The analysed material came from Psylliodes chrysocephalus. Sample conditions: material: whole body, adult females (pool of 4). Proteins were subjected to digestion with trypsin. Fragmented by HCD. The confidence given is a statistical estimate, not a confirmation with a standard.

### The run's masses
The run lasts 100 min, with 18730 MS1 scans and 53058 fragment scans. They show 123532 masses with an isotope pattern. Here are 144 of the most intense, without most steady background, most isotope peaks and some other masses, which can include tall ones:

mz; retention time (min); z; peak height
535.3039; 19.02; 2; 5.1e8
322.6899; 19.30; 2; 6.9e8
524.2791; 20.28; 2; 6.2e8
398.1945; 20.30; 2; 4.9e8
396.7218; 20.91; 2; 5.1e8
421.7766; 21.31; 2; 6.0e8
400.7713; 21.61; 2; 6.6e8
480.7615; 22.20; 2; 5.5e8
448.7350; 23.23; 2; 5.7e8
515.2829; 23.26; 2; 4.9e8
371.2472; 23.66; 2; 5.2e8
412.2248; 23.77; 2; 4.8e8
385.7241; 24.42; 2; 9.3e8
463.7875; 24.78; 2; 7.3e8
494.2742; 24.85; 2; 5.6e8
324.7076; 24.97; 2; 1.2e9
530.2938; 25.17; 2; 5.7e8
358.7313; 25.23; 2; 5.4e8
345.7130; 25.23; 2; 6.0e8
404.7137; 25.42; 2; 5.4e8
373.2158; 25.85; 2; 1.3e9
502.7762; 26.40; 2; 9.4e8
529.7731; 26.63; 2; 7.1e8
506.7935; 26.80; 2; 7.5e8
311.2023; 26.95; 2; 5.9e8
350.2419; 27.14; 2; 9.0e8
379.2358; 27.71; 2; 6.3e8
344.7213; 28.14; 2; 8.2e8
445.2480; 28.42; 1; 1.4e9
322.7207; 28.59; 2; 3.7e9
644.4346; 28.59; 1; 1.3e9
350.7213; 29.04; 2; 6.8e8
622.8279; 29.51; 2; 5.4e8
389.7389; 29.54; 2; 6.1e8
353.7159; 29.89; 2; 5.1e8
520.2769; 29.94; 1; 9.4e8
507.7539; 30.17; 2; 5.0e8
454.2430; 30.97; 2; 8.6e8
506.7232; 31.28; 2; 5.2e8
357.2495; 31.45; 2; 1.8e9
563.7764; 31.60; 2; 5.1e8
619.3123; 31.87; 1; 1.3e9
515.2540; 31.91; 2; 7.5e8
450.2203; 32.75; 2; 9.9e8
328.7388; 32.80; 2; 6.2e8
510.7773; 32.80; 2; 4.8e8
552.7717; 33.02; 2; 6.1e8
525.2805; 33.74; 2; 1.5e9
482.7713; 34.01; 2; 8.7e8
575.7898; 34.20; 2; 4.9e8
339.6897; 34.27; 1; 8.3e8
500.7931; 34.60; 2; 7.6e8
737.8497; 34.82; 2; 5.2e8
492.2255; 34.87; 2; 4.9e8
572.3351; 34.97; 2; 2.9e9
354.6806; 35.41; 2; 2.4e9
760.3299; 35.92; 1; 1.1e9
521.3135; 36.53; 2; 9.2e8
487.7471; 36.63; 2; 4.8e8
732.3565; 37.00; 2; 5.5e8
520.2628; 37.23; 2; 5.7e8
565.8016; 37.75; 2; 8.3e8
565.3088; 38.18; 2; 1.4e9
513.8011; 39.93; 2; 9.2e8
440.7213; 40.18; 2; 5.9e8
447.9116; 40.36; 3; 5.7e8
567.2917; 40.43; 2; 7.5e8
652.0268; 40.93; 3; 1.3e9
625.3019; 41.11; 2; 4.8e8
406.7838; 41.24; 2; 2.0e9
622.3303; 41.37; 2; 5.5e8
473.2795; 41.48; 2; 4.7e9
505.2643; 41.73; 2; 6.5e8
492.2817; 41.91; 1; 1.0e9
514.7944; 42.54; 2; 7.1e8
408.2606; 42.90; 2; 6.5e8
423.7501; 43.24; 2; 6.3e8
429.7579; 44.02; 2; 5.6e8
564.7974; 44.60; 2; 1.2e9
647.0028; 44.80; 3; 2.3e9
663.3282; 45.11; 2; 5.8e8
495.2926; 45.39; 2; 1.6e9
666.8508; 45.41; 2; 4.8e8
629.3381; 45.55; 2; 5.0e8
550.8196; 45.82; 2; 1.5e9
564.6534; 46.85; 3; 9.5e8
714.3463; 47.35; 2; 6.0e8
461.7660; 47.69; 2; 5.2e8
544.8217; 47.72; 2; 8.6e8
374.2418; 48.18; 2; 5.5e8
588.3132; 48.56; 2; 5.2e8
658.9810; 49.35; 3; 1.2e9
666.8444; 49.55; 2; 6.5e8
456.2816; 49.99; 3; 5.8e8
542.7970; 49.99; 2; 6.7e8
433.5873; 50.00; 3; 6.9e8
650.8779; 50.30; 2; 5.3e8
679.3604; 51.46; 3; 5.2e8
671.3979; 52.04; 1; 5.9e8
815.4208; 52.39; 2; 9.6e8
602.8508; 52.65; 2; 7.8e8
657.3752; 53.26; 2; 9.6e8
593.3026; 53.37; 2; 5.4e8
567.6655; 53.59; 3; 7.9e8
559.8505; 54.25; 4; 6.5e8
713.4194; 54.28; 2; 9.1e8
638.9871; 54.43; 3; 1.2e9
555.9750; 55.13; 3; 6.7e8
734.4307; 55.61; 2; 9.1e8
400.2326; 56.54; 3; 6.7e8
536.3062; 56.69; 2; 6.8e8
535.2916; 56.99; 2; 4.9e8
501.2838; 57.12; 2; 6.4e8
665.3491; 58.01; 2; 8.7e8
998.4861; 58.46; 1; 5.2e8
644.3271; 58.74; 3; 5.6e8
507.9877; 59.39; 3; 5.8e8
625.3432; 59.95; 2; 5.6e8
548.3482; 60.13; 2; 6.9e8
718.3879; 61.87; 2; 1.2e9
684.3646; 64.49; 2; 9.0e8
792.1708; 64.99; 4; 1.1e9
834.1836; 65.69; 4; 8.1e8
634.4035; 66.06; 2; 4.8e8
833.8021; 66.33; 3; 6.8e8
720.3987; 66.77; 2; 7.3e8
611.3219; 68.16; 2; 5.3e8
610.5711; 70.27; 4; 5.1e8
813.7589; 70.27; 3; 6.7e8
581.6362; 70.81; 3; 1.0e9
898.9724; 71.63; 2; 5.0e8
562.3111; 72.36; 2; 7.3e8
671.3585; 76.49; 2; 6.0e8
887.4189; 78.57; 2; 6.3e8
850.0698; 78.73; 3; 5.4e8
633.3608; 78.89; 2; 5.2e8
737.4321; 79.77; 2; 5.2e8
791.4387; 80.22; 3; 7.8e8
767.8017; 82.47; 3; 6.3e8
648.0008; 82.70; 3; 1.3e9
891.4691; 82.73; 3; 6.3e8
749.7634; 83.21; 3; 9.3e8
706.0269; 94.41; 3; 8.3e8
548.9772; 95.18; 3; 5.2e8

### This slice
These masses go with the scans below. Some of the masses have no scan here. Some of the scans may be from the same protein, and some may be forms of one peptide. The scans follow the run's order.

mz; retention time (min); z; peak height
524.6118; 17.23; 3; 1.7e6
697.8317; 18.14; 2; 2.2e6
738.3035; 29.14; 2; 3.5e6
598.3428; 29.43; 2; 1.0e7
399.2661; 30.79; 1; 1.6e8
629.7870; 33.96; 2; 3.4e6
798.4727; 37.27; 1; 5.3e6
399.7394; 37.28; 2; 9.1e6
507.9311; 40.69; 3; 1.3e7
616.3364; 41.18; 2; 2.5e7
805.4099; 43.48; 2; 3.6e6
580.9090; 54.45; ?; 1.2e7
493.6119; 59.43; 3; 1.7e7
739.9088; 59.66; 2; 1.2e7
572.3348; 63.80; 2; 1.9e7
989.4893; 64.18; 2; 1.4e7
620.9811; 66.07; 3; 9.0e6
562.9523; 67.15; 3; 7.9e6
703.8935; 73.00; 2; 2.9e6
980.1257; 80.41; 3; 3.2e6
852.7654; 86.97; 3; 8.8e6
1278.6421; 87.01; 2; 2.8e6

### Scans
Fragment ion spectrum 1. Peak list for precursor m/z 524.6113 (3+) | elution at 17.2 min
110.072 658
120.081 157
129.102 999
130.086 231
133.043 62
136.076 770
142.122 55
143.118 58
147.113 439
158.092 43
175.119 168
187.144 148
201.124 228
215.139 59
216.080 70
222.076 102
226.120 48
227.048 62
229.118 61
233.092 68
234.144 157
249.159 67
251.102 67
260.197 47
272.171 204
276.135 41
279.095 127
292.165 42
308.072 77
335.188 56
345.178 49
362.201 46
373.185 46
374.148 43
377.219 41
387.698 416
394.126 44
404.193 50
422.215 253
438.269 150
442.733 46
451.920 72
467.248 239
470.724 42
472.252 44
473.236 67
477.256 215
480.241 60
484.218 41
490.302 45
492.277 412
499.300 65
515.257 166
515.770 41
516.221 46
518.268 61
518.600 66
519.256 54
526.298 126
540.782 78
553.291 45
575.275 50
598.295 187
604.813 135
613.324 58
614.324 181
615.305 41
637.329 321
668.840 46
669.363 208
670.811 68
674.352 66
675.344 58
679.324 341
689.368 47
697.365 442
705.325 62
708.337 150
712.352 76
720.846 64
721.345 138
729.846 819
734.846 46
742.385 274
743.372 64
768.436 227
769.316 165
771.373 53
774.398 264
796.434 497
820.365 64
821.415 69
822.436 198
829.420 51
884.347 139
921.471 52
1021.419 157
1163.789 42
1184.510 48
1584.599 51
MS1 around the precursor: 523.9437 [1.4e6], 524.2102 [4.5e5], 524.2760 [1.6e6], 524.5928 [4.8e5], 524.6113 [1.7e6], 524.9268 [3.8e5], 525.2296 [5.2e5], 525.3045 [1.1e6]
Marked peaks:
immonium H	110.072
immonium F	120.081
y1-H2O+	129.102
y1-NH3+	130.086
y1+	147.113
internal PAG	226.120
y2+	234.144
y3-NH3+	345.178
y3+	362.201
b3+	373.185
y6++	387.698
internal FQQ	404.193
y12+++	451.920
b9++	467.248
y4-H2O+	472.252
y4-NH3+	473.236
parent-NH3+++	518.268
parent-NH3+++ M+1	518.600
b10++	540.782
b6+	598.295
b11++	604.813
y5+	637.329
b12++	668.840
a7+	669.363
b7+	697.365
b13++	712.352
a8+	768.436
y6+	774.398
b8+	796.434
Proposed sequence: TDRPAGVVHFQQSK isolated at M+2
Conf.: very high
From: PCI domain-containing protein (PSYICH_LOCUS10605, A0A9P0GHI3)

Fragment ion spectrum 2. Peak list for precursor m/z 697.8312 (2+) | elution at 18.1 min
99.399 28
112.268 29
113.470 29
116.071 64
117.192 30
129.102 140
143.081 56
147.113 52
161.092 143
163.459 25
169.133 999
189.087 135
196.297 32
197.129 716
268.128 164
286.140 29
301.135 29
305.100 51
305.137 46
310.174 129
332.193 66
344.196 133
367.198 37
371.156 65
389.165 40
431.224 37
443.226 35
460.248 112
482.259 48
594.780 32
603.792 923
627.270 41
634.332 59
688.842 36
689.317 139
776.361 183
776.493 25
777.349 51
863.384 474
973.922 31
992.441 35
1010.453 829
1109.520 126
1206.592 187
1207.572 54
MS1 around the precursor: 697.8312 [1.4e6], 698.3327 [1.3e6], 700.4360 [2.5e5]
Marked peaks:
y1-H2O+	129.102
y1+	147.113
a2+	161.092
internal PV-CO	169.133
b2+	189.087
internal PV	197.129
b3-H2O+	268.128
b3+	286.140
y3+	332.193
internal PVF	344.196
b4-H2O+	367.198
y4-NH3+	443.226
y4+	460.248
y11-H2O++	594.780
y11++	603.792
y6+	689.317
y8+	863.384
y9-H2O+	992.441
y9+	1010.453
y10+	1109.520
Proposed sequence: STPVFSSNDQGQK
Conf.: very high
From: PCI domain-containing protein (PSYICH_LOCUS10605, A0A9P0GHI3)

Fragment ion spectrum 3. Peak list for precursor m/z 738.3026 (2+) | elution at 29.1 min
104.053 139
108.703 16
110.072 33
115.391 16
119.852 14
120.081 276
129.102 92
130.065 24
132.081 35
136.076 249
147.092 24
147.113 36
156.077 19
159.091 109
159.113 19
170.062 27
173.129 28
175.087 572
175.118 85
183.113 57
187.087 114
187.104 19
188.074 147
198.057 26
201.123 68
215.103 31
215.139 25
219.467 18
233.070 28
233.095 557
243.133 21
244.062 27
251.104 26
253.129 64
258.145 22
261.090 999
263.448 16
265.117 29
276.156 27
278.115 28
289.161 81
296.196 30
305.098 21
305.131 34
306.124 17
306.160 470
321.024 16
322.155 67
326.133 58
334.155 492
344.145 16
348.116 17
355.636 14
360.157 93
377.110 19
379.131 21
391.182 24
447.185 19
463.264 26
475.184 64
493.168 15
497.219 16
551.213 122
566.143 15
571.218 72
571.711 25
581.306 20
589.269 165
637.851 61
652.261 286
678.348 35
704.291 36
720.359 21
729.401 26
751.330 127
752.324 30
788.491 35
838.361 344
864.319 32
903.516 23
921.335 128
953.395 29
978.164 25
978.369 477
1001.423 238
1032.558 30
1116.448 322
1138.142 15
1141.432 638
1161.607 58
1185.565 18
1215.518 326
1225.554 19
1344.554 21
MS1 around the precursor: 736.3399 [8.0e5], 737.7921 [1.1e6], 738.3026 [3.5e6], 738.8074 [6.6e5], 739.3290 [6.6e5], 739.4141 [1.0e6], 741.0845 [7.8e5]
Marked peaks:
immonium M	104.053
y1-H2O+	129.102
immonium Y	136.076
y1+	147.113
internal VT-CO	173.129
internal VT-H2O	183.113
internal VT	201.123
internal VD	215.103
a2+	233.095
internal YS	251.104
y2-H2O+	258.145
b2+	261.090
y2+	276.156
internal EVD-H2O	326.133
internal EVD	344.145
b3+	360.157
internal TC(cam)D	377.110
y3+	391.182
b4+	475.184
y4+	551.213
y5+	652.261
y6+	751.330
y7+	838.361
y8+	1001.423
y9+	1116.448
y10+	1215.518
y11+	1344.554
Proposed sequence: MEVDYSVTC(cam)DEK
Conf.: very high
From: PCI domain-containing protein (PSYICH_LOCUS10605, A0A9P0GHI3)

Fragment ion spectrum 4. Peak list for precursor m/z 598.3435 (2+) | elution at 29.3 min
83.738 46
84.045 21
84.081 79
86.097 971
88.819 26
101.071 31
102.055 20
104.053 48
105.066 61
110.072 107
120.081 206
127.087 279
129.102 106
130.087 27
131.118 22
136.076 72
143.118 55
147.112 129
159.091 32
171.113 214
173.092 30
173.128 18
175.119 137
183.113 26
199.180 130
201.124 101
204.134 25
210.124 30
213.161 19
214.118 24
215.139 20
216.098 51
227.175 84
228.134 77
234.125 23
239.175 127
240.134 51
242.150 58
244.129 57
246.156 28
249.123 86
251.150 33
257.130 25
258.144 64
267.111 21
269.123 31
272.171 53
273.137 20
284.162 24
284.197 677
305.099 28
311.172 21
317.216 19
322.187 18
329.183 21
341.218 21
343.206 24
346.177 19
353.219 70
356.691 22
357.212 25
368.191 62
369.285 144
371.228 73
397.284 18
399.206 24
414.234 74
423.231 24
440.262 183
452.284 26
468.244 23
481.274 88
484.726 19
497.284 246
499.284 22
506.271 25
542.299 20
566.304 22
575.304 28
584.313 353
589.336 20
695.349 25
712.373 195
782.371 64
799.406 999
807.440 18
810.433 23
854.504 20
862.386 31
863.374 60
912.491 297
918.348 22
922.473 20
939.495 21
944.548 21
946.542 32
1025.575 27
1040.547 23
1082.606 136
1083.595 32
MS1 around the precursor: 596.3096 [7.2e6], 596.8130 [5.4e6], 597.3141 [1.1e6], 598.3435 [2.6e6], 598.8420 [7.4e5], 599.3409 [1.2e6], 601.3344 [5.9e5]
Marked peaks:
immonium Q-NH3	84.045
immonium L/I	86.097
immonium Q	101.071
a2+	143.118
b2+	171.113
internal IS-CO	173.128
y1+	175.119
internal IS-H2O	183.113
internal LI-CO	199.180
internal IS	201.124
internal SQ	216.098
internal LI	227.175
y2+	246.156
b3+	284.197
internal ISQ-H2O	311.172
internal ISQ	329.183
y3+	343.206
y7++	356.691
a4+	369.285
internal GLIS	371.228
b4+	397.284
y4-NH3+	423.231
y4+	440.262
y5+	497.284
y6-H2O+	566.304
y6+	584.313
parent-H2O++	589.336
y7-NH3+	695.349
y7+	712.373
y8+	799.406
y9+	912.491
y10+	1025.575
y11+	1082.606
Proposed sequence: IGLISQSGPPAR
Conf.: very high
From: Aminomethyltransferase (PSYICH_LOCUS4808, A0A9P0CNX5)

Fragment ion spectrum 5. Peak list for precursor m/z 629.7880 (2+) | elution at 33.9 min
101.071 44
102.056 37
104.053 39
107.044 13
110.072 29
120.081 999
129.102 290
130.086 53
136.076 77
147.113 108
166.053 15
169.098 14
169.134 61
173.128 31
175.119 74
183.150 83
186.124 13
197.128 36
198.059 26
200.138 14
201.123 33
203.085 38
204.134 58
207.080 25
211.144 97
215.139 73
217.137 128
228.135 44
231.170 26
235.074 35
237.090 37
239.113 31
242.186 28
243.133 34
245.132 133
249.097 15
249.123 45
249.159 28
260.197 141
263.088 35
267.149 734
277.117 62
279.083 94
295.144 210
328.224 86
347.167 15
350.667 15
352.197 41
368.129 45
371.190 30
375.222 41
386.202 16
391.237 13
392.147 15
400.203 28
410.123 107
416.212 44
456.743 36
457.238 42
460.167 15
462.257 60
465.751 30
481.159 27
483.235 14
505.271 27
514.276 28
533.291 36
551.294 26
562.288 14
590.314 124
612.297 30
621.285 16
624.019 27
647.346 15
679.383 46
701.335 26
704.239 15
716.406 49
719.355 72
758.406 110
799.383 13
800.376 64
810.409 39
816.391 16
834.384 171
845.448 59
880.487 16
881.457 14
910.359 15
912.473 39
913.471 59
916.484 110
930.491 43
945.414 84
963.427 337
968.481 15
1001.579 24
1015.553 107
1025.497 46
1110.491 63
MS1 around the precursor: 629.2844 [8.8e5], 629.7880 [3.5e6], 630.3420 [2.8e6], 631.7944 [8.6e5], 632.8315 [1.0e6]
Marked peaks:
immonium E	102.056
immonium F	120.081
y1-H2O+	129.102
y1-NH3+	130.086
y1+	147.113
y2-H2O+	242.186
internal FE-CO	249.123
y2+	260.197
y5++	267.149
internal FE	277.117
b2+	295.144
y3+	375.222
internal FED	392.147
y4+	462.257
y5+	533.291
y6+	590.314
y7+	719.355
y8+	834.384
y9-H2O+	945.414
y9+	963.427
y10+	1110.491
Proposed sequence: FFEDEGASDLK isolated at M+1
Conf.: very high
From: PCI domain-containing protein (PSYICH_LOCUS10605, A0A9P0GHI3)

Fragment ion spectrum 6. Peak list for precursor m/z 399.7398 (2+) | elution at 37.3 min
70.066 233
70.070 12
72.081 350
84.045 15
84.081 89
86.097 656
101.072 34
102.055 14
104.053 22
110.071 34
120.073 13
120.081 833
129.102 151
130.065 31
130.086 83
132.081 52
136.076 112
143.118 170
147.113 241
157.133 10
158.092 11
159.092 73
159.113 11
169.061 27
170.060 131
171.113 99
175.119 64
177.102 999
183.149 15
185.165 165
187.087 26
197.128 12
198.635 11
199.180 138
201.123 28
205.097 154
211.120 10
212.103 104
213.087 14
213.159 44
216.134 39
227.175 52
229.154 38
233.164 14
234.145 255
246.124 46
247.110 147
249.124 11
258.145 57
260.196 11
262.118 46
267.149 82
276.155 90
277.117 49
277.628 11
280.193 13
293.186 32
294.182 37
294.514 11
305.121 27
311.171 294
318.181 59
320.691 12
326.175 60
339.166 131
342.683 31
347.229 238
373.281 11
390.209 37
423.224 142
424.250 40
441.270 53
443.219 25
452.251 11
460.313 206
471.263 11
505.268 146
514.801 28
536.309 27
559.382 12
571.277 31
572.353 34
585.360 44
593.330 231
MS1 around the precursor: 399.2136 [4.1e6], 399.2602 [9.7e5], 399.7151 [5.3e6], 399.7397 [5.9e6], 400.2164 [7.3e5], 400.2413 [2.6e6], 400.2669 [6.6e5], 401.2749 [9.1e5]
Marked peaks:
immonium V	72.081
a1+	84.045
immonium K-NH3	84.081
immonium L/I	86.097
immonium Q	101.072
y1-H2O+	129.102
y1-NH3+	130.086
y1+	147.113
b2+	169.061
a3+	212.103
y2-H2O+	216.134
y2+	234.145
y5++	280.193
a4+	311.171
b4+	339.166
y3+	347.229
b5+	452.251
y4+	460.313
y5+	559.382
Proposed sequence: (pyro)-QGAVILSK
Conf.: very high
From: Aminomethyltransferase (PSYICH_LOCUS4808, A0A9P0CNX5)

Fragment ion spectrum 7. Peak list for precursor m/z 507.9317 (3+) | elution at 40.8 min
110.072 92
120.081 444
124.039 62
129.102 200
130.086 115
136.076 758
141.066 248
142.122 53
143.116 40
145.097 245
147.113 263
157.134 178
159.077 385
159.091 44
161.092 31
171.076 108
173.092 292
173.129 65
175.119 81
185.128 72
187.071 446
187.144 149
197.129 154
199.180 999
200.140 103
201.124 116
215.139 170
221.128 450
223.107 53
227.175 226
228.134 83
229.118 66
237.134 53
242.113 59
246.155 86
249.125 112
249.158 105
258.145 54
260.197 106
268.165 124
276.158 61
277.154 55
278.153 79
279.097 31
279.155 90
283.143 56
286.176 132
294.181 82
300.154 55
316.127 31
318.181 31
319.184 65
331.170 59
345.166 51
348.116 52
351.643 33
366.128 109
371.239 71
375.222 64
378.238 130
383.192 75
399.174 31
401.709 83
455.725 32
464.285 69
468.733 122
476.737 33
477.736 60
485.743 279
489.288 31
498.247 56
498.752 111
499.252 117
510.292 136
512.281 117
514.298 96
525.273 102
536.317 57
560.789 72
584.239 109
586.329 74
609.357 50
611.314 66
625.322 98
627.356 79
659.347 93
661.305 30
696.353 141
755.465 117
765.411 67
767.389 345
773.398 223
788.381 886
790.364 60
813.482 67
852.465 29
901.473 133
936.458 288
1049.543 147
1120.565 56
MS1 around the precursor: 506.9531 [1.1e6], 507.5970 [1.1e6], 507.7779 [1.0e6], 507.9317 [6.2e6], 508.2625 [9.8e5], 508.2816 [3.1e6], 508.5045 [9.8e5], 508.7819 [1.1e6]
Marked peaks:
immonium H	110.072
immonium F	120.081
y1-H2O+	129.102
y1-NH3+	130.086
immonium Y	136.076
y1+	147.113
a2+	159.077
b2+	187.071
y2-H2O+	258.145
internal ITA-H2O	268.165
y2+	276.158
internal ITA	286.176
b3+	300.154
y3+	375.222
b4-H2O+	383.192
internal NFH	399.174
y7++	468.733
internal NFHV	498.247
y4+	512.281
y8++	525.273
y9++	560.789
y10++	611.314
y5+	659.347
y6+	773.398
y7+	936.458
y8+	1049.543
y9+	1120.565
Proposed sequence: GEITALYNFHVEK isolated at M+1
Conf.: very high
From: Aminomethyltransferase (PSYICH_LOCUS4808, A0A9P0CNX5)

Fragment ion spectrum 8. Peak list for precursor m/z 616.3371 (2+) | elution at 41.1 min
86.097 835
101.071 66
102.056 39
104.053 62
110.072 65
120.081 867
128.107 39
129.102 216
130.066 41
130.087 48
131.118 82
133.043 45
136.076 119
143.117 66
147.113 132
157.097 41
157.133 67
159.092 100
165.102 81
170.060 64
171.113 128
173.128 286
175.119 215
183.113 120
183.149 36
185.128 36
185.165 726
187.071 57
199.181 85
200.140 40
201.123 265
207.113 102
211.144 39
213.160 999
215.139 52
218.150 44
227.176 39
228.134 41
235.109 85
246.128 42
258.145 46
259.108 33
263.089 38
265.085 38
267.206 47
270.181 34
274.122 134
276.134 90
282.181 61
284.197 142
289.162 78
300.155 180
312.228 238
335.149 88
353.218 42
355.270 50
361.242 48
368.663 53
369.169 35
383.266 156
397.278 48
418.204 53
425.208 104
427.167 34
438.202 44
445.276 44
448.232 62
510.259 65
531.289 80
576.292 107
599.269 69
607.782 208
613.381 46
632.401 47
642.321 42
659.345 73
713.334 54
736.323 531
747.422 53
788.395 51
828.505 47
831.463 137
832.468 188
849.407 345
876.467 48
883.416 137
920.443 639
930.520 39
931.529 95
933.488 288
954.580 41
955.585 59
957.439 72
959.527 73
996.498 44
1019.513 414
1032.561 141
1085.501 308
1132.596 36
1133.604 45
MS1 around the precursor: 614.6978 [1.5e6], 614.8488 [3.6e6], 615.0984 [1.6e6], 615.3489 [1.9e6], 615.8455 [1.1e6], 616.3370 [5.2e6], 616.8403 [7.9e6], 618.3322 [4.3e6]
Marked peaks:
immonium L/I	86.097
immonium Q	101.071
immonium C(cam)	133.043
internal VA-CO	143.117
internal AI-CO	157.133
internal VA	171.113
y1+	175.119
internal AI	185.128
a2+	185.165
b2+	213.160
internal IC(cam)-CO	246.128
internal IC(cam)	274.122
internal LVA	284.197
b3+	312.228
y2+	335.149
a4+	355.270
y5++	368.663
b4+	383.266
internal LVAI	397.278
y6++	425.208
y3+	448.232
y8++	510.259
y4+	576.292
y5+	736.323
y6+	849.407
y7+	920.443
y8+	1019.513
y9+	1132.596
y9+ M+1	1133.604
Proposed sequence: VLVAIC(cam)QIC(cam)R
Conf.: very high
From: PCI domain-containing protein (PSYICH_LOCUS10605, A0A9P0GHI3)

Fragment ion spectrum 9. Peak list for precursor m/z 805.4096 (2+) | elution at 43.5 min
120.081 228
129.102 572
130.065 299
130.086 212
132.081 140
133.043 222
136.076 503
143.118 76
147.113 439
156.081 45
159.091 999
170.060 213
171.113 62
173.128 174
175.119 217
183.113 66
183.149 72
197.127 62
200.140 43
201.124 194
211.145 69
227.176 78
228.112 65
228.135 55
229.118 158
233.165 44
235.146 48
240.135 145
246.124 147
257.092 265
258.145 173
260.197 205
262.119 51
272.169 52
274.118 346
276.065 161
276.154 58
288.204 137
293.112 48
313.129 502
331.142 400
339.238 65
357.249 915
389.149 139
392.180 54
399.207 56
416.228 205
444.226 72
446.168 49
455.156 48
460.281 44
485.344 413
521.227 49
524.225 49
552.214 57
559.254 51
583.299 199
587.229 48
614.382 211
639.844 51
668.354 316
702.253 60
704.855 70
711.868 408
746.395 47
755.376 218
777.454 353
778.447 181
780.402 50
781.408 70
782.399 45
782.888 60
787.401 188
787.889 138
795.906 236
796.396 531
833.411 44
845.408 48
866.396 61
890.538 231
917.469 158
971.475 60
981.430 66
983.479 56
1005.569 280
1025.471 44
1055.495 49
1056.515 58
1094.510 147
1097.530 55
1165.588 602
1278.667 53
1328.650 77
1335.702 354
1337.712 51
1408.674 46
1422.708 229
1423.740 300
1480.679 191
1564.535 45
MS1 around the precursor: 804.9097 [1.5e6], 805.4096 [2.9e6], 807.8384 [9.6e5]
Marked peaks:
y1-H2O+	129.102
y1-NH3+	130.086
immonium C(cam)	133.043
immonium Y	136.076
internal GL-CO	143.118
y1+	147.113
immonium W	159.091
internal GL	171.113
internal PL-CO	183.149
internal DL-CO	201.124
internal PL	211.145
internal DL	229.118
internal EK-H2O	240.135
a2+	246.124
internal EK	258.145
y2+	260.197
b2+	274.118
internal C(cam)D	276.065
internal YE	293.112
b3-H2O+	313.129
b3+	331.142
y3-H2O+	339.238
y3+	357.249
internal LC(cam)D	389.149
internal DLY	392.180
a4+	416.228
b4+	444.226
internal GLC(cam)D	446.168
y4+	485.344
internal DLYE	521.227
internal C(cam)DLY	552.214
y9++	583.299
y5+	614.382
y10++	639.844
y11++	668.354
y12++	711.868
y6+	777.454
parent-H2O++	795.906
parent-NH3++	796.396
y7+	890.538
y8+	1005.569
y9+	1165.588
y10+	1278.667
y11+	1335.702
y12+	1422.708
Proposed sequence: WSGLC(cam)DLYEKPLK isolated at M+1
Conf.: very high
From: PCI domain-containing protein (PSYICH_LOCUS10605, A0A9P0GHI3)

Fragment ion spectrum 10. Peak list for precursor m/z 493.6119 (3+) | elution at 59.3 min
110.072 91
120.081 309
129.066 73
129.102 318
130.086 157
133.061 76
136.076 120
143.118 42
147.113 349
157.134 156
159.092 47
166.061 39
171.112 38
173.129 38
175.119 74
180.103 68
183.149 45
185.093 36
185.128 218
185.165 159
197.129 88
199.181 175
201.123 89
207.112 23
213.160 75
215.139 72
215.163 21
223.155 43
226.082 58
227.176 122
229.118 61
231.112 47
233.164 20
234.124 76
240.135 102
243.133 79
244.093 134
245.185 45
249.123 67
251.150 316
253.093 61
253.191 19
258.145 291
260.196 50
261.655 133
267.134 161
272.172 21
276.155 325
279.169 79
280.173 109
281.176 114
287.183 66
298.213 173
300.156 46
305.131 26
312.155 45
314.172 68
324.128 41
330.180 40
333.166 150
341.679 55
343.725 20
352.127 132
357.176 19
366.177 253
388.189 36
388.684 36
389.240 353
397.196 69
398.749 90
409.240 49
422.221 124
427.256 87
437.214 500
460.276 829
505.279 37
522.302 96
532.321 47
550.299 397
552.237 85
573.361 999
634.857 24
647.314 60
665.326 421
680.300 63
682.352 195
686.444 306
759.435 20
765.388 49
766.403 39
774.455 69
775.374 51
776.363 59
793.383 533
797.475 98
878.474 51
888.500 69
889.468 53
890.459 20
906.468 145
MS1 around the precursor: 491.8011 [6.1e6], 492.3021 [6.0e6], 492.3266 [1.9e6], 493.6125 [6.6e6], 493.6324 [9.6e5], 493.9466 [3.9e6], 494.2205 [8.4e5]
Marked peaks:
immonium H	110.072
y1-H2O+	129.102
y1-NH3+	130.086
y1+	147.113
internal AL-CO	157.134
internal AL	185.128
internal LL-CO	199.181
internal LD-CO	201.123
internal LE-CO	215.139
a2+	223.155
internal LL	227.176
internal LD	229.118
internal LE	243.133
internal DQ	244.093
b2+	251.150
internal HD	253.093
y2-H2O+	258.145
y2+	276.155
y5++	287.183
internal LLA	298.213
internal DAL	300.156
internal ALE	314.172
internal HDA	324.128
b6++	333.166
y6++	343.725
internal LDQ	357.176
b3+	366.177
b7-H2O++	388.189
b7-NH3++	388.684
y3+	389.240
b7++	397.196
y7-H2O++	398.749
internal LALE	427.256
b4+	437.214
y4+	460.276
a5+	522.302
b5+	550.299
y5+	573.361
b6-H2O+	647.314
b6+	665.326
y6+	686.444
a7+	765.388
b7-H2O+	775.374
b7-NH3+	776.363
b7+	793.383
y7-NH3+	797.475
a8+	878.474
b8+	906.468
Proposed sequence: LHDALDQLLALEK
Conf.: very high
From: PCI domain-containing protein (PSYICH_LOCUS10605, A0A9P0GHI3)

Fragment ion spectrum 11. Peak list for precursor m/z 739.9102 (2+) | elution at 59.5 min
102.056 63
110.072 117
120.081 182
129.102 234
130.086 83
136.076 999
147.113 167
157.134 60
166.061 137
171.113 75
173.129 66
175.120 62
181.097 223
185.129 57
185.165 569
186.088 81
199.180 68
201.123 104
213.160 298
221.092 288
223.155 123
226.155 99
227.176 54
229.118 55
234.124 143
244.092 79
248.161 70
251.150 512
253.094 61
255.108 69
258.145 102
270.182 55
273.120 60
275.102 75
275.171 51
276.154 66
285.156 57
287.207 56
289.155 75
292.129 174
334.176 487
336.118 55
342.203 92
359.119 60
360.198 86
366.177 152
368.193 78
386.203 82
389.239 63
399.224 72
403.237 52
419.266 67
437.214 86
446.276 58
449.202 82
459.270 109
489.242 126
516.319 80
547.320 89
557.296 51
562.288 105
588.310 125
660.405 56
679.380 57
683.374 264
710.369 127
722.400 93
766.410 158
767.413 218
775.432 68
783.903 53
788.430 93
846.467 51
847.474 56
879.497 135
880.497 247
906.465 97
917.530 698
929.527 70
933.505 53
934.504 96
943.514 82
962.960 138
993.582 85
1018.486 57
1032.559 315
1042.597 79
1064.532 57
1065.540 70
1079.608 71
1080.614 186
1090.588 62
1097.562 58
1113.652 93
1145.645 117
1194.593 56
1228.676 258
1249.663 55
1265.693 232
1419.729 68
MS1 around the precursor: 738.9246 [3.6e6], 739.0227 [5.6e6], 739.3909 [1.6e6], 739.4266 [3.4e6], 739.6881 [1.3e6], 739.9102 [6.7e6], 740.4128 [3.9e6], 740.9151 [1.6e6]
Same neutral mass as scan 10, in a different charge state and at about the same time. Recurring here: that scan's b2+, b3+, b4+, b8+, y1+, y2+ and y3+.
Marked peaks:
immonium E	102.056
immonium H	110.072
y1-H2O+	129.102
y1-NH3+	130.086
y1+	147.113
a2+	223.155
b2+	251.150
y2-H2O+	258.145
y2+	276.154
b3+	366.177
y3+	389.239
b4+	437.214
y12++	683.374
b8+	906.465
y8+	929.527
b10+	1090.588
y10+	1113.652
y11+	1228.676
Proposed sequence: LHDALDQLLALEK
Conf.: high
From: PCI domain-containing protein (PSYICH_LOCUS10605, A0A9P0GHI3)
Looks chimeric with: LVGQSIISYLQQK [z=2] - b2+ 213.160, b3+ 270.182, y2+ 275.171, y5+ 679.380, y6+ 766.410, y7+ 879.497, y9+ 1079.608

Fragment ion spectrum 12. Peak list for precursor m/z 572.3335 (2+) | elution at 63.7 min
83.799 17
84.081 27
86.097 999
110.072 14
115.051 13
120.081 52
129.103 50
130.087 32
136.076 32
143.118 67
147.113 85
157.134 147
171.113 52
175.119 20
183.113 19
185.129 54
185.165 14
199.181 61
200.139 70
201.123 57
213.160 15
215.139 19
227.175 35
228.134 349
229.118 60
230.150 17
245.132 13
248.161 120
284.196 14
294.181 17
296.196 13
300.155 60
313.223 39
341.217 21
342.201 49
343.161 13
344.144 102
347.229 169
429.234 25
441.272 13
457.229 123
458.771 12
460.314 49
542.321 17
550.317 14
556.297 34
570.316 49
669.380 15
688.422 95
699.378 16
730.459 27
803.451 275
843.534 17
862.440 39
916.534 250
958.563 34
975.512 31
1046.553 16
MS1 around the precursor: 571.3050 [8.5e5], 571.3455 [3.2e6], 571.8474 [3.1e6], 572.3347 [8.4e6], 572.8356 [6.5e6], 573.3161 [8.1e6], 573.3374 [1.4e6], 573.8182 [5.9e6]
Marked peaks:
immonium K-NH3	84.081
immonium L/I	86.097
b2+	115.051
y1-H2O+	129.103
y1-NH3+	130.087
internal GI-CO	143.118
y1+	147.113
internal GI	171.113
internal VT-H2O	183.113
internal IV-CO	185.165
internal IL-CO	199.181
a3+	200.139
internal VT	201.123
internal IV	213.160
internal IL	227.175
b3+	228.134
internal LD	229.118
y2-H2O+	230.150
y2+	248.161
internal GIL	284.196
a4+	313.223
b4+	341.217
internal ILD	342.201
internal LDD	344.144
y3+	347.229
internal DLIV	441.272
internal ILDD	457.229
y8++	458.771
y4+	460.314
y6+	688.422
y7+	803.451
y8+	916.534
Proposed sequence: GGILDDLIVTK
Conf.: very high
From: Aminomethyltransferase (PSYICH_LOCUS4808, A0A9P0CNX5)

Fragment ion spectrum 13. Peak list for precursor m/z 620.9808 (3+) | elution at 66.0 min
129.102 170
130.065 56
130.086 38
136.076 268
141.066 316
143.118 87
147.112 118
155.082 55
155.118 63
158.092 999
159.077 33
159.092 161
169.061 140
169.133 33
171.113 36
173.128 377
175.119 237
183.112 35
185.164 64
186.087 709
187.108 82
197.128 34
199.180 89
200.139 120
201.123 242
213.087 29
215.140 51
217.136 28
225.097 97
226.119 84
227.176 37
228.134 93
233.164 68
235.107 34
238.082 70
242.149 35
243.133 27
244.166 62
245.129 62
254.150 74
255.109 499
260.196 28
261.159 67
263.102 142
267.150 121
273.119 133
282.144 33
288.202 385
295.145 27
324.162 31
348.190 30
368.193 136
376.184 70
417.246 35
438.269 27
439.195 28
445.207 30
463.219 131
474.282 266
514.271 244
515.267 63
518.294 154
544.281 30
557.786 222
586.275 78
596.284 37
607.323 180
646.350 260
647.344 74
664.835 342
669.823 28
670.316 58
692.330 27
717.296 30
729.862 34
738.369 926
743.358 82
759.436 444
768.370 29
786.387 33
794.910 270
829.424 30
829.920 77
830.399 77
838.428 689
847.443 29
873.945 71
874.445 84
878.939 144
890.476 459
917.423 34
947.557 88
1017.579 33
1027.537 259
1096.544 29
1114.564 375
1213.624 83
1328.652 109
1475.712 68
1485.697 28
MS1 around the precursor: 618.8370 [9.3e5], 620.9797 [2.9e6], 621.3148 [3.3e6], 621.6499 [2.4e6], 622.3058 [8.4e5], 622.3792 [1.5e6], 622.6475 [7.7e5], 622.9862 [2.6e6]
Marked peaks:
internal AS-H2O	141.066
a2+	158.092
internal AS	159.077
b2-NH3+	169.061
internal SI-CO	173.128
y1+	175.119
internal SI-H2O	183.112
b2+	186.087
internal VS	187.108
internal SI	201.123
internal EI-CO	215.140
internal SH	225.097
internal IF-CO	233.164
internal FD-CO	235.107
internal LQ	242.149
internal EI	243.133
b3-H2O+	255.109
internal IF	261.159
internal FD	263.102
b3+	273.119
y2+	288.202
internal SIF	348.190
b4-H2O+	368.193
internal IFD	376.184
y3+	417.246
internal DVSH	439.195
internal SIFD	463.219
y8++	514.271
b5-H2O+	515.267
y4+	518.294
y9++	557.786
y10++	607.323
y5+	646.350
y11++	664.835
y12-NH3++	729.862
y12++	738.369
y6+	759.436
y13++	794.910
y14-H2O++	829.424
y14-NH3++	829.920
y14++	838.428
y15++	873.945
y15++ M+1	874.445
y7+	890.476
y8+	1027.537
y9-H2O+	1096.544
y9+	1114.564
y10+	1213.624
y11+	1328.652
Proposed sequence: NASIFDVSHMLQTEIR
Conf.: very high
From: Aminomethyltransferase (PSYICH_LOCUS4808, A0A9P0CNX5)

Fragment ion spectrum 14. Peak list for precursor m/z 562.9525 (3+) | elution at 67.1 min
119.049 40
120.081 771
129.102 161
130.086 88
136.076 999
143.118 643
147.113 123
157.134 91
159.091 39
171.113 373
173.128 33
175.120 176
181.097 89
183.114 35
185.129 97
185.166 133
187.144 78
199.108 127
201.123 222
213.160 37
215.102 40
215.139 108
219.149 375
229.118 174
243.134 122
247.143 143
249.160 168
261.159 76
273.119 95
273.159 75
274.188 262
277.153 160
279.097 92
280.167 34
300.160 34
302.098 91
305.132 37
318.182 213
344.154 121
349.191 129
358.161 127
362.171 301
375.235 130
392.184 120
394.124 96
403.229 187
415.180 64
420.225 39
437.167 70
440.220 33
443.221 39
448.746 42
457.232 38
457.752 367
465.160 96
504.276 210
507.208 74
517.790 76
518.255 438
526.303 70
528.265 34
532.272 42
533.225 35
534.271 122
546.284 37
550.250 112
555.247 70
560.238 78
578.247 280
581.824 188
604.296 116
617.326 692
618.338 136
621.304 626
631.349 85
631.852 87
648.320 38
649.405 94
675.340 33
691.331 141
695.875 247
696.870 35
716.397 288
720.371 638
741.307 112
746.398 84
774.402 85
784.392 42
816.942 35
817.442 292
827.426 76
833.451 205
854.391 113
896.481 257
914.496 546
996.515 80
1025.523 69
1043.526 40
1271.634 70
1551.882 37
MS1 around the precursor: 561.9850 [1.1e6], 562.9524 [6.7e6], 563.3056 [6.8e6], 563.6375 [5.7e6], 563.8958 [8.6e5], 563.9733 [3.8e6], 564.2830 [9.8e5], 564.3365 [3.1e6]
Marked peaks:
y1-H2O+	129.102
y1-NH3+	130.086
immonium Y	136.076
y1+	147.113
a2+	157.134
b2+	185.129
internal SNA	273.119
b3+	300.160
internal ADD	302.098
y3+	349.191
internal DYL	392.184
internal DDY	394.124
b4+	415.180
y4+	420.225
internal YLY	440.220
internal ADDY	465.160
internal DDYL	507.208
y5+	534.271
a5+	550.250
internal DYLY	555.247
b5-H2O+	560.238
b5+	578.247
y6+	621.304
b6+	691.331
y7+	720.371
y8+	833.451
b7+	854.391
y9+	996.515
Proposed sequence: IADDYLYIVSNAAMK
Conf.: very high
From: Aminomethyltransferase (PSYICH_LOCUS4808, A0A9P0CNX5)

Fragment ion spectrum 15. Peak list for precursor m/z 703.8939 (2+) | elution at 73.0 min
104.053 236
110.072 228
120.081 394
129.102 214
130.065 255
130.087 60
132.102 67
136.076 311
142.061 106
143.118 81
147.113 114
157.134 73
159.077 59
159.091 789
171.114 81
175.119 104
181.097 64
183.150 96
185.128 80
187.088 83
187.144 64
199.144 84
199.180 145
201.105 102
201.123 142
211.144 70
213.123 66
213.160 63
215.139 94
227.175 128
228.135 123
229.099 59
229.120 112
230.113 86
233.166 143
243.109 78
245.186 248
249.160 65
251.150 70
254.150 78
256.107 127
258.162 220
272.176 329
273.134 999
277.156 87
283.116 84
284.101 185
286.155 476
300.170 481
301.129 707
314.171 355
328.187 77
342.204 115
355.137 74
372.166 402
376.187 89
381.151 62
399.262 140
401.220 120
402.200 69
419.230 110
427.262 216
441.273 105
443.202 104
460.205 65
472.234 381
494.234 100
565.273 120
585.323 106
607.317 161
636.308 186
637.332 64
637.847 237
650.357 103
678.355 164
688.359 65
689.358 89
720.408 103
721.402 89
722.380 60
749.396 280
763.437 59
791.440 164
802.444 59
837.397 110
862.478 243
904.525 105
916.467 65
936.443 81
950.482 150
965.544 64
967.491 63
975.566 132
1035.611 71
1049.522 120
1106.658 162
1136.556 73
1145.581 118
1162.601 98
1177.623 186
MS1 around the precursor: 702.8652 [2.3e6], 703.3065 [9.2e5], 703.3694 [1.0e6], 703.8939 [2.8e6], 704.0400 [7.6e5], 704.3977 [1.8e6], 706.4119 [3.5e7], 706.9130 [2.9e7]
Marked peaks:
immonium H	110.072
y1+	132.102
immonium W	159.091
y2-H2O+	227.175
y2+	245.186
a2+	273.134
b2-H2O+	283.116
b2-NH3+	284.101
b2+	301.129
b3-NH3+	355.137
b3+	372.166
internal NEH	381.151
b4+	443.202
b8-NH3++	460.205
internal LNEH	494.234
b8+	936.443
y9+	1035.611
b9+	1049.522
y10+	1106.658
b10-NH3+	1145.581
b10+	1162.601
Proposed sequence: NWAALNEHIILL
Conf.: very high
From: PCI domain-containing protein (PSYICH_LOCUS10605, A0A9P0GHI3)

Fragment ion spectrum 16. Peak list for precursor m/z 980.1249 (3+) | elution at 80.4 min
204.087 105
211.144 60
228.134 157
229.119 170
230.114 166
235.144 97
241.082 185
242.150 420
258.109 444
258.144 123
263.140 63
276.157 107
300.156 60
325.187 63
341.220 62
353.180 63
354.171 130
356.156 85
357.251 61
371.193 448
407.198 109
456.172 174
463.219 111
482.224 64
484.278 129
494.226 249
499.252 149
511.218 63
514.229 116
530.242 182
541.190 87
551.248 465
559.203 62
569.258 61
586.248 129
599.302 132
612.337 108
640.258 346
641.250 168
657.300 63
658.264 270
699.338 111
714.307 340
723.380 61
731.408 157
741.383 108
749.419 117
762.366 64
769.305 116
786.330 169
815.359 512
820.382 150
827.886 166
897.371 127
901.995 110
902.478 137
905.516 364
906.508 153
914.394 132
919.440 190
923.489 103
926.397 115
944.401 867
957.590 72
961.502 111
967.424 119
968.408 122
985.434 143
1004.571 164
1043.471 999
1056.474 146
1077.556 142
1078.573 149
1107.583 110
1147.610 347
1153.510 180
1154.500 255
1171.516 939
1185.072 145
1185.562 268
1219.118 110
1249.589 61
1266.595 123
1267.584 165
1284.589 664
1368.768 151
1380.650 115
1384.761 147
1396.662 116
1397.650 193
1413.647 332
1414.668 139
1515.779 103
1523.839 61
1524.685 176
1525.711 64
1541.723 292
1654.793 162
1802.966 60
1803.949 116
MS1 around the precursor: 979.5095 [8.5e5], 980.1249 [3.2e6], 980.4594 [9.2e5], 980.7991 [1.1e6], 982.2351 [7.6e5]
Marked peaks:
internal VQ	228.134
internal DI	229.119
internal QE-CO	230.114
b2-H2O+	241.082
internal IQ	242.150
internal QE	258.109
y2-H2O+	258.144
y2+	276.157
internal ADI	300.156
internal LQV	341.220
internal IQE-H2O	353.180
internal IQE	371.193
y3+	407.198
internal IIQE	484.278
y4+	494.226
internal QELQ	499.252
b5-H2O+	541.190
y5+	551.248
b5+	559.203
b6-H2O+	640.258
b6-NH3+	641.250
b6+	658.264
y6+	714.307
y13-H2O++	762.366
b7-NH3+	769.305
b7+	786.330
y7+	815.359
b8-NH3+	897.371
b8+	914.394
y8-H2O+	926.397
y8+	944.401
b9-H2O+	967.424
b9-NH3+	968.408
b9+	985.434
y9+	1043.471
b10+	1056.474
y10-H2O+	1153.510
y10-NH3+	1154.500
y10+	1171.516
y11-H2O+	1266.595
y11-NH3+	1267.584
b12+	1284.589
b13-NH3+	1380.650
y25-NH3++	1396.662
b13+	1397.650
y12+	1413.647
y13-NH3+	1524.685
b14+	1525.711
y13+	1541.723
y14+	1654.793
Proposed sequence: EEEGNVQQAADIIQELQVETYGSMEK
Conf.: very high
From: PCI domain-containing protein (PSYICH_LOCUS10605, A0A9P0GHI3)

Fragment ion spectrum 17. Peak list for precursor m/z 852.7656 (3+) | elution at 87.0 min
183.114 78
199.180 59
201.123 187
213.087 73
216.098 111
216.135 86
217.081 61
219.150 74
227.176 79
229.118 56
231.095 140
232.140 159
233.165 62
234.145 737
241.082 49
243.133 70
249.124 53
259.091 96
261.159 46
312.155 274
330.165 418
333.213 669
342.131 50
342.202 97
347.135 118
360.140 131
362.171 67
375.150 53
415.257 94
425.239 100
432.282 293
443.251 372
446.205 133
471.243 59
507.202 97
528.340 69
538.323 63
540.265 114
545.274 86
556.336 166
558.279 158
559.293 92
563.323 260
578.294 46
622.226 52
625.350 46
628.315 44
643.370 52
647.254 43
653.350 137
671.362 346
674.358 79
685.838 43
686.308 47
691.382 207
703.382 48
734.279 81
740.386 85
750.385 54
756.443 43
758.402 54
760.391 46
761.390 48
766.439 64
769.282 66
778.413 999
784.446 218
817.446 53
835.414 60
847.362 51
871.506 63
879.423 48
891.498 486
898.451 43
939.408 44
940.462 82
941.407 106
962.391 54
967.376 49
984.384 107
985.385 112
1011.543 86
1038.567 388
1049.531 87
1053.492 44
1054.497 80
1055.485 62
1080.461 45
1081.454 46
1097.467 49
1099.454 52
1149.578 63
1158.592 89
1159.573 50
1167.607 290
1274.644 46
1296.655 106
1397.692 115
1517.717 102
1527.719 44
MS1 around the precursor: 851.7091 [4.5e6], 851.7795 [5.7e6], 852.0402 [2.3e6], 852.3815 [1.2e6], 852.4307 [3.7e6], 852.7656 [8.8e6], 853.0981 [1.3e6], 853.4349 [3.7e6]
Marked peaks:
b2-H2O+	183.114
internal LL-CO	199.180
b2+	201.123
internal SQ	216.098
y2-H2O+	216.135
internal SE	217.081
internal LL	227.176
internal LD	229.118
internal FL-CO	233.165
y2+	234.145
internal EE-H2O	241.082
internal EL	243.133
internal EE	259.091
internal FL	261.159
b3-H2O+	312.155
b3+	330.165
y3+	333.213
internal ETE-H2O	342.131
internal LLD	342.202
internal ETE	360.140
internal SSAE	375.150
y4-NH3+	415.257
b4-H2O+	425.239
y4+	432.282
b4+	443.251
internal SQMV	446.205
internal ELLD	471.243
a5+	528.340
b5-H2O+	538.323
b5+	556.336
y5+	563.323
a6+	643.370
b6-H2O+	653.350
b6+	671.362
y6-NH3+	674.358
y6+	691.382
y7-NH3+	761.390
b7-H2O+	766.439
y7+	778.413
b7+	784.446
y8+	891.498
b10-H2O+	1011.543
y9+	1038.567
b11+	1158.592
y10+	1167.607
y11+	1296.655
y12+	1397.692
b14+	1517.717
Proposed sequence: ISELLDLSSAETEEFLSQMVVSK isolated at M+1
Conf.: very high
From: PCI domain-containing protein (PSYICH_LOCUS10605, A0A9P0GHI3)

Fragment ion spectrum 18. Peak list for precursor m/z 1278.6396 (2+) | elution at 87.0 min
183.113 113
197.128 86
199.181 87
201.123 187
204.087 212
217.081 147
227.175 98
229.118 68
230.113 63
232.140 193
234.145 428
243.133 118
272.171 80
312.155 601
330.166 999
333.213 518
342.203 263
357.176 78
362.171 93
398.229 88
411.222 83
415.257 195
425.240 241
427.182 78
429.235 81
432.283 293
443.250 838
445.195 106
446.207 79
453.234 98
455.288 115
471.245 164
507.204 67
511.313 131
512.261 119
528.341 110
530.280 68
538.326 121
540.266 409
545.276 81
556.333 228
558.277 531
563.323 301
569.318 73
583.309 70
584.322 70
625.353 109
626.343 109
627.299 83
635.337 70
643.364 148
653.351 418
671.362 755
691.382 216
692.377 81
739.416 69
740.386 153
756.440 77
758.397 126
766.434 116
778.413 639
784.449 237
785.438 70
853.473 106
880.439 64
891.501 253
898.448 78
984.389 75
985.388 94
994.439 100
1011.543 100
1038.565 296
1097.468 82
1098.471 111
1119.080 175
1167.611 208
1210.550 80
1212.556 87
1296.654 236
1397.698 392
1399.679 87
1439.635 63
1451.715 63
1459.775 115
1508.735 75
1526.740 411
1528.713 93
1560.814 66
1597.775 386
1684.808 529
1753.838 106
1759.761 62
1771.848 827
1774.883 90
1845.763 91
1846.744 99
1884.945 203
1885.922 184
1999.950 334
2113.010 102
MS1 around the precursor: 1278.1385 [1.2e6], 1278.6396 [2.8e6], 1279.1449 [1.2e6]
Marked peaks:
b2-H2O+	183.113
internal LL-CO	199.181
b2+	201.123
internal SE	217.081
internal LL	227.175
internal LD	229.118
y2+	234.145
internal EL	243.133
b3-H2O+	312.155
b3+	330.166
y3+	333.213
internal LLD	342.203
y4-NH3+	415.257
b4-H2O+	425.240
internal LDLS	429.235
y4+	432.283
b4+	443.250
internal SQMV	446.207
internal LLDL	455.288
internal ELLD	471.245
a5+	528.341
b5-H2O+	538.326
b5+	556.333
y5+	563.323
a6+	643.364
b6-H2O+	653.351
b6+	671.362
y6+	691.382
b7-H2O+	766.434
y7+	778.413
b7+	784.449
b8-H2O+	853.473
y8+	891.501
b10-H2O+	1011.543
y9+	1038.565
y10+	1167.611
y11+	1296.654
y12+	1397.698
y13-H2O+	1508.735
y13+	1526.740
y14+	1597.775
y15+	1684.808
y16-H2O+	1753.838
y16+	1771.848
y18+	1999.950
Proposed sequence: ISELLDLSSAETEEFLSQMVVSK isolated at M+1
Conf.: very high
From: PCI domain-containing protein (PSYICH_LOCUS10605, A0A9P0GHI3)

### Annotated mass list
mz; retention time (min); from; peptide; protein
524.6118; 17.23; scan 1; TDRPAGVVHFQQSK isolated at M+2; PCI domain-containing protein (A0A9P0GHI3)
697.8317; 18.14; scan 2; STPVFSSNDQGQK; PCI domain-containing protein (A0A9P0GHI3)
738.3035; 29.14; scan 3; MEVDYSVTC(cam)DEK; PCI domain-containing protein (A0A9P0GHI3)
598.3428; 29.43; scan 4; IGLISQSGPPAR; Aminomethyltransferase (A0A9P0CNX5)
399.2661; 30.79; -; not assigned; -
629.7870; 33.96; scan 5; FFEDEGASDLK isolated at M+1; PCI domain-containing protein (A0A9P0GHI3)
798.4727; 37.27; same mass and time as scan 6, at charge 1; (pyro)-QGAVILSK; Aminomethyltransferase (A0A9P0CNX5)
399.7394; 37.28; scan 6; (pyro)-QGAVILSK; Aminomethyltransferase (A0A9P0CNX5)
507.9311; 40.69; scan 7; GEITALYNFHVEK isolated at M+1; Aminomethyltransferase (A0A9P0CNX5)
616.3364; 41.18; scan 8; VLVAIC(cam)QIC(cam)R; PCI domain-containing protein (A0A9P0GHI3)
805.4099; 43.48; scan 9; WSGLC(cam)DLYEKPLK isolated at M+1; PCI domain-containing protein (A0A9P0GHI3)
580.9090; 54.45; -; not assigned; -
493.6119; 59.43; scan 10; LHDALDQLLALEK; PCI domain-containing protein (A0A9P0GHI3)
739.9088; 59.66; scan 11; LHDALDQLLALEK; PCI domain-containing protein (A0A9P0GHI3)
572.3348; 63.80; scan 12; GGILDDLIVTK; Aminomethyltransferase (A0A9P0CNX5)
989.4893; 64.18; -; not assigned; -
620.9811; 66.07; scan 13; NASIFDVSHMLQTEIR; Aminomethyltransferase (A0A9P0CNX5)
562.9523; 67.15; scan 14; IADDYLYIVSNAAMK; Aminomethyltransferase (A0A9P0CNX5)
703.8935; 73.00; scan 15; NWAALNEHIILL; PCI domain-containing protein (A0A9P0GHI3)
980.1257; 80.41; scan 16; EEEGNVQQAADIIQELQVETYGSMEK; PCI domain-containing protein (A0A9P0GHI3)
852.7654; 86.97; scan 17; ISELLDLSSAETEEFLSQMVVSK isolated at M+1; PCI domain-containing protein (A0A9P0GHI3)
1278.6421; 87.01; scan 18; ISELLDLSSAETEEFLSQMVVSK isolated at M+1; PCI domain-containing protein (A0A9P0GHI3)

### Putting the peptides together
- Scans 1, 2, 3, 5, 8, 9, 10, 11, 15, 16, 17 and 18: 10 peptides of PCI domain-containing protein (PSYICH_LOCUS10605, A0A9P0GHI3). These scans cover residues 14-25, 38-50, 64-73, 77-88, 152-177, 211-221, 315-340, 369-391 and 397-410 of its 452 residues.
- Scans 4, 6, 7, 12, 13 and 14: 6 peptides of Aminomethyltransferase (PSYICH_LOCUS4808, A0A9P0CNX5). These scans cover residues 25-37, 68-83, 117-142 and 319-338 of its 403 residues.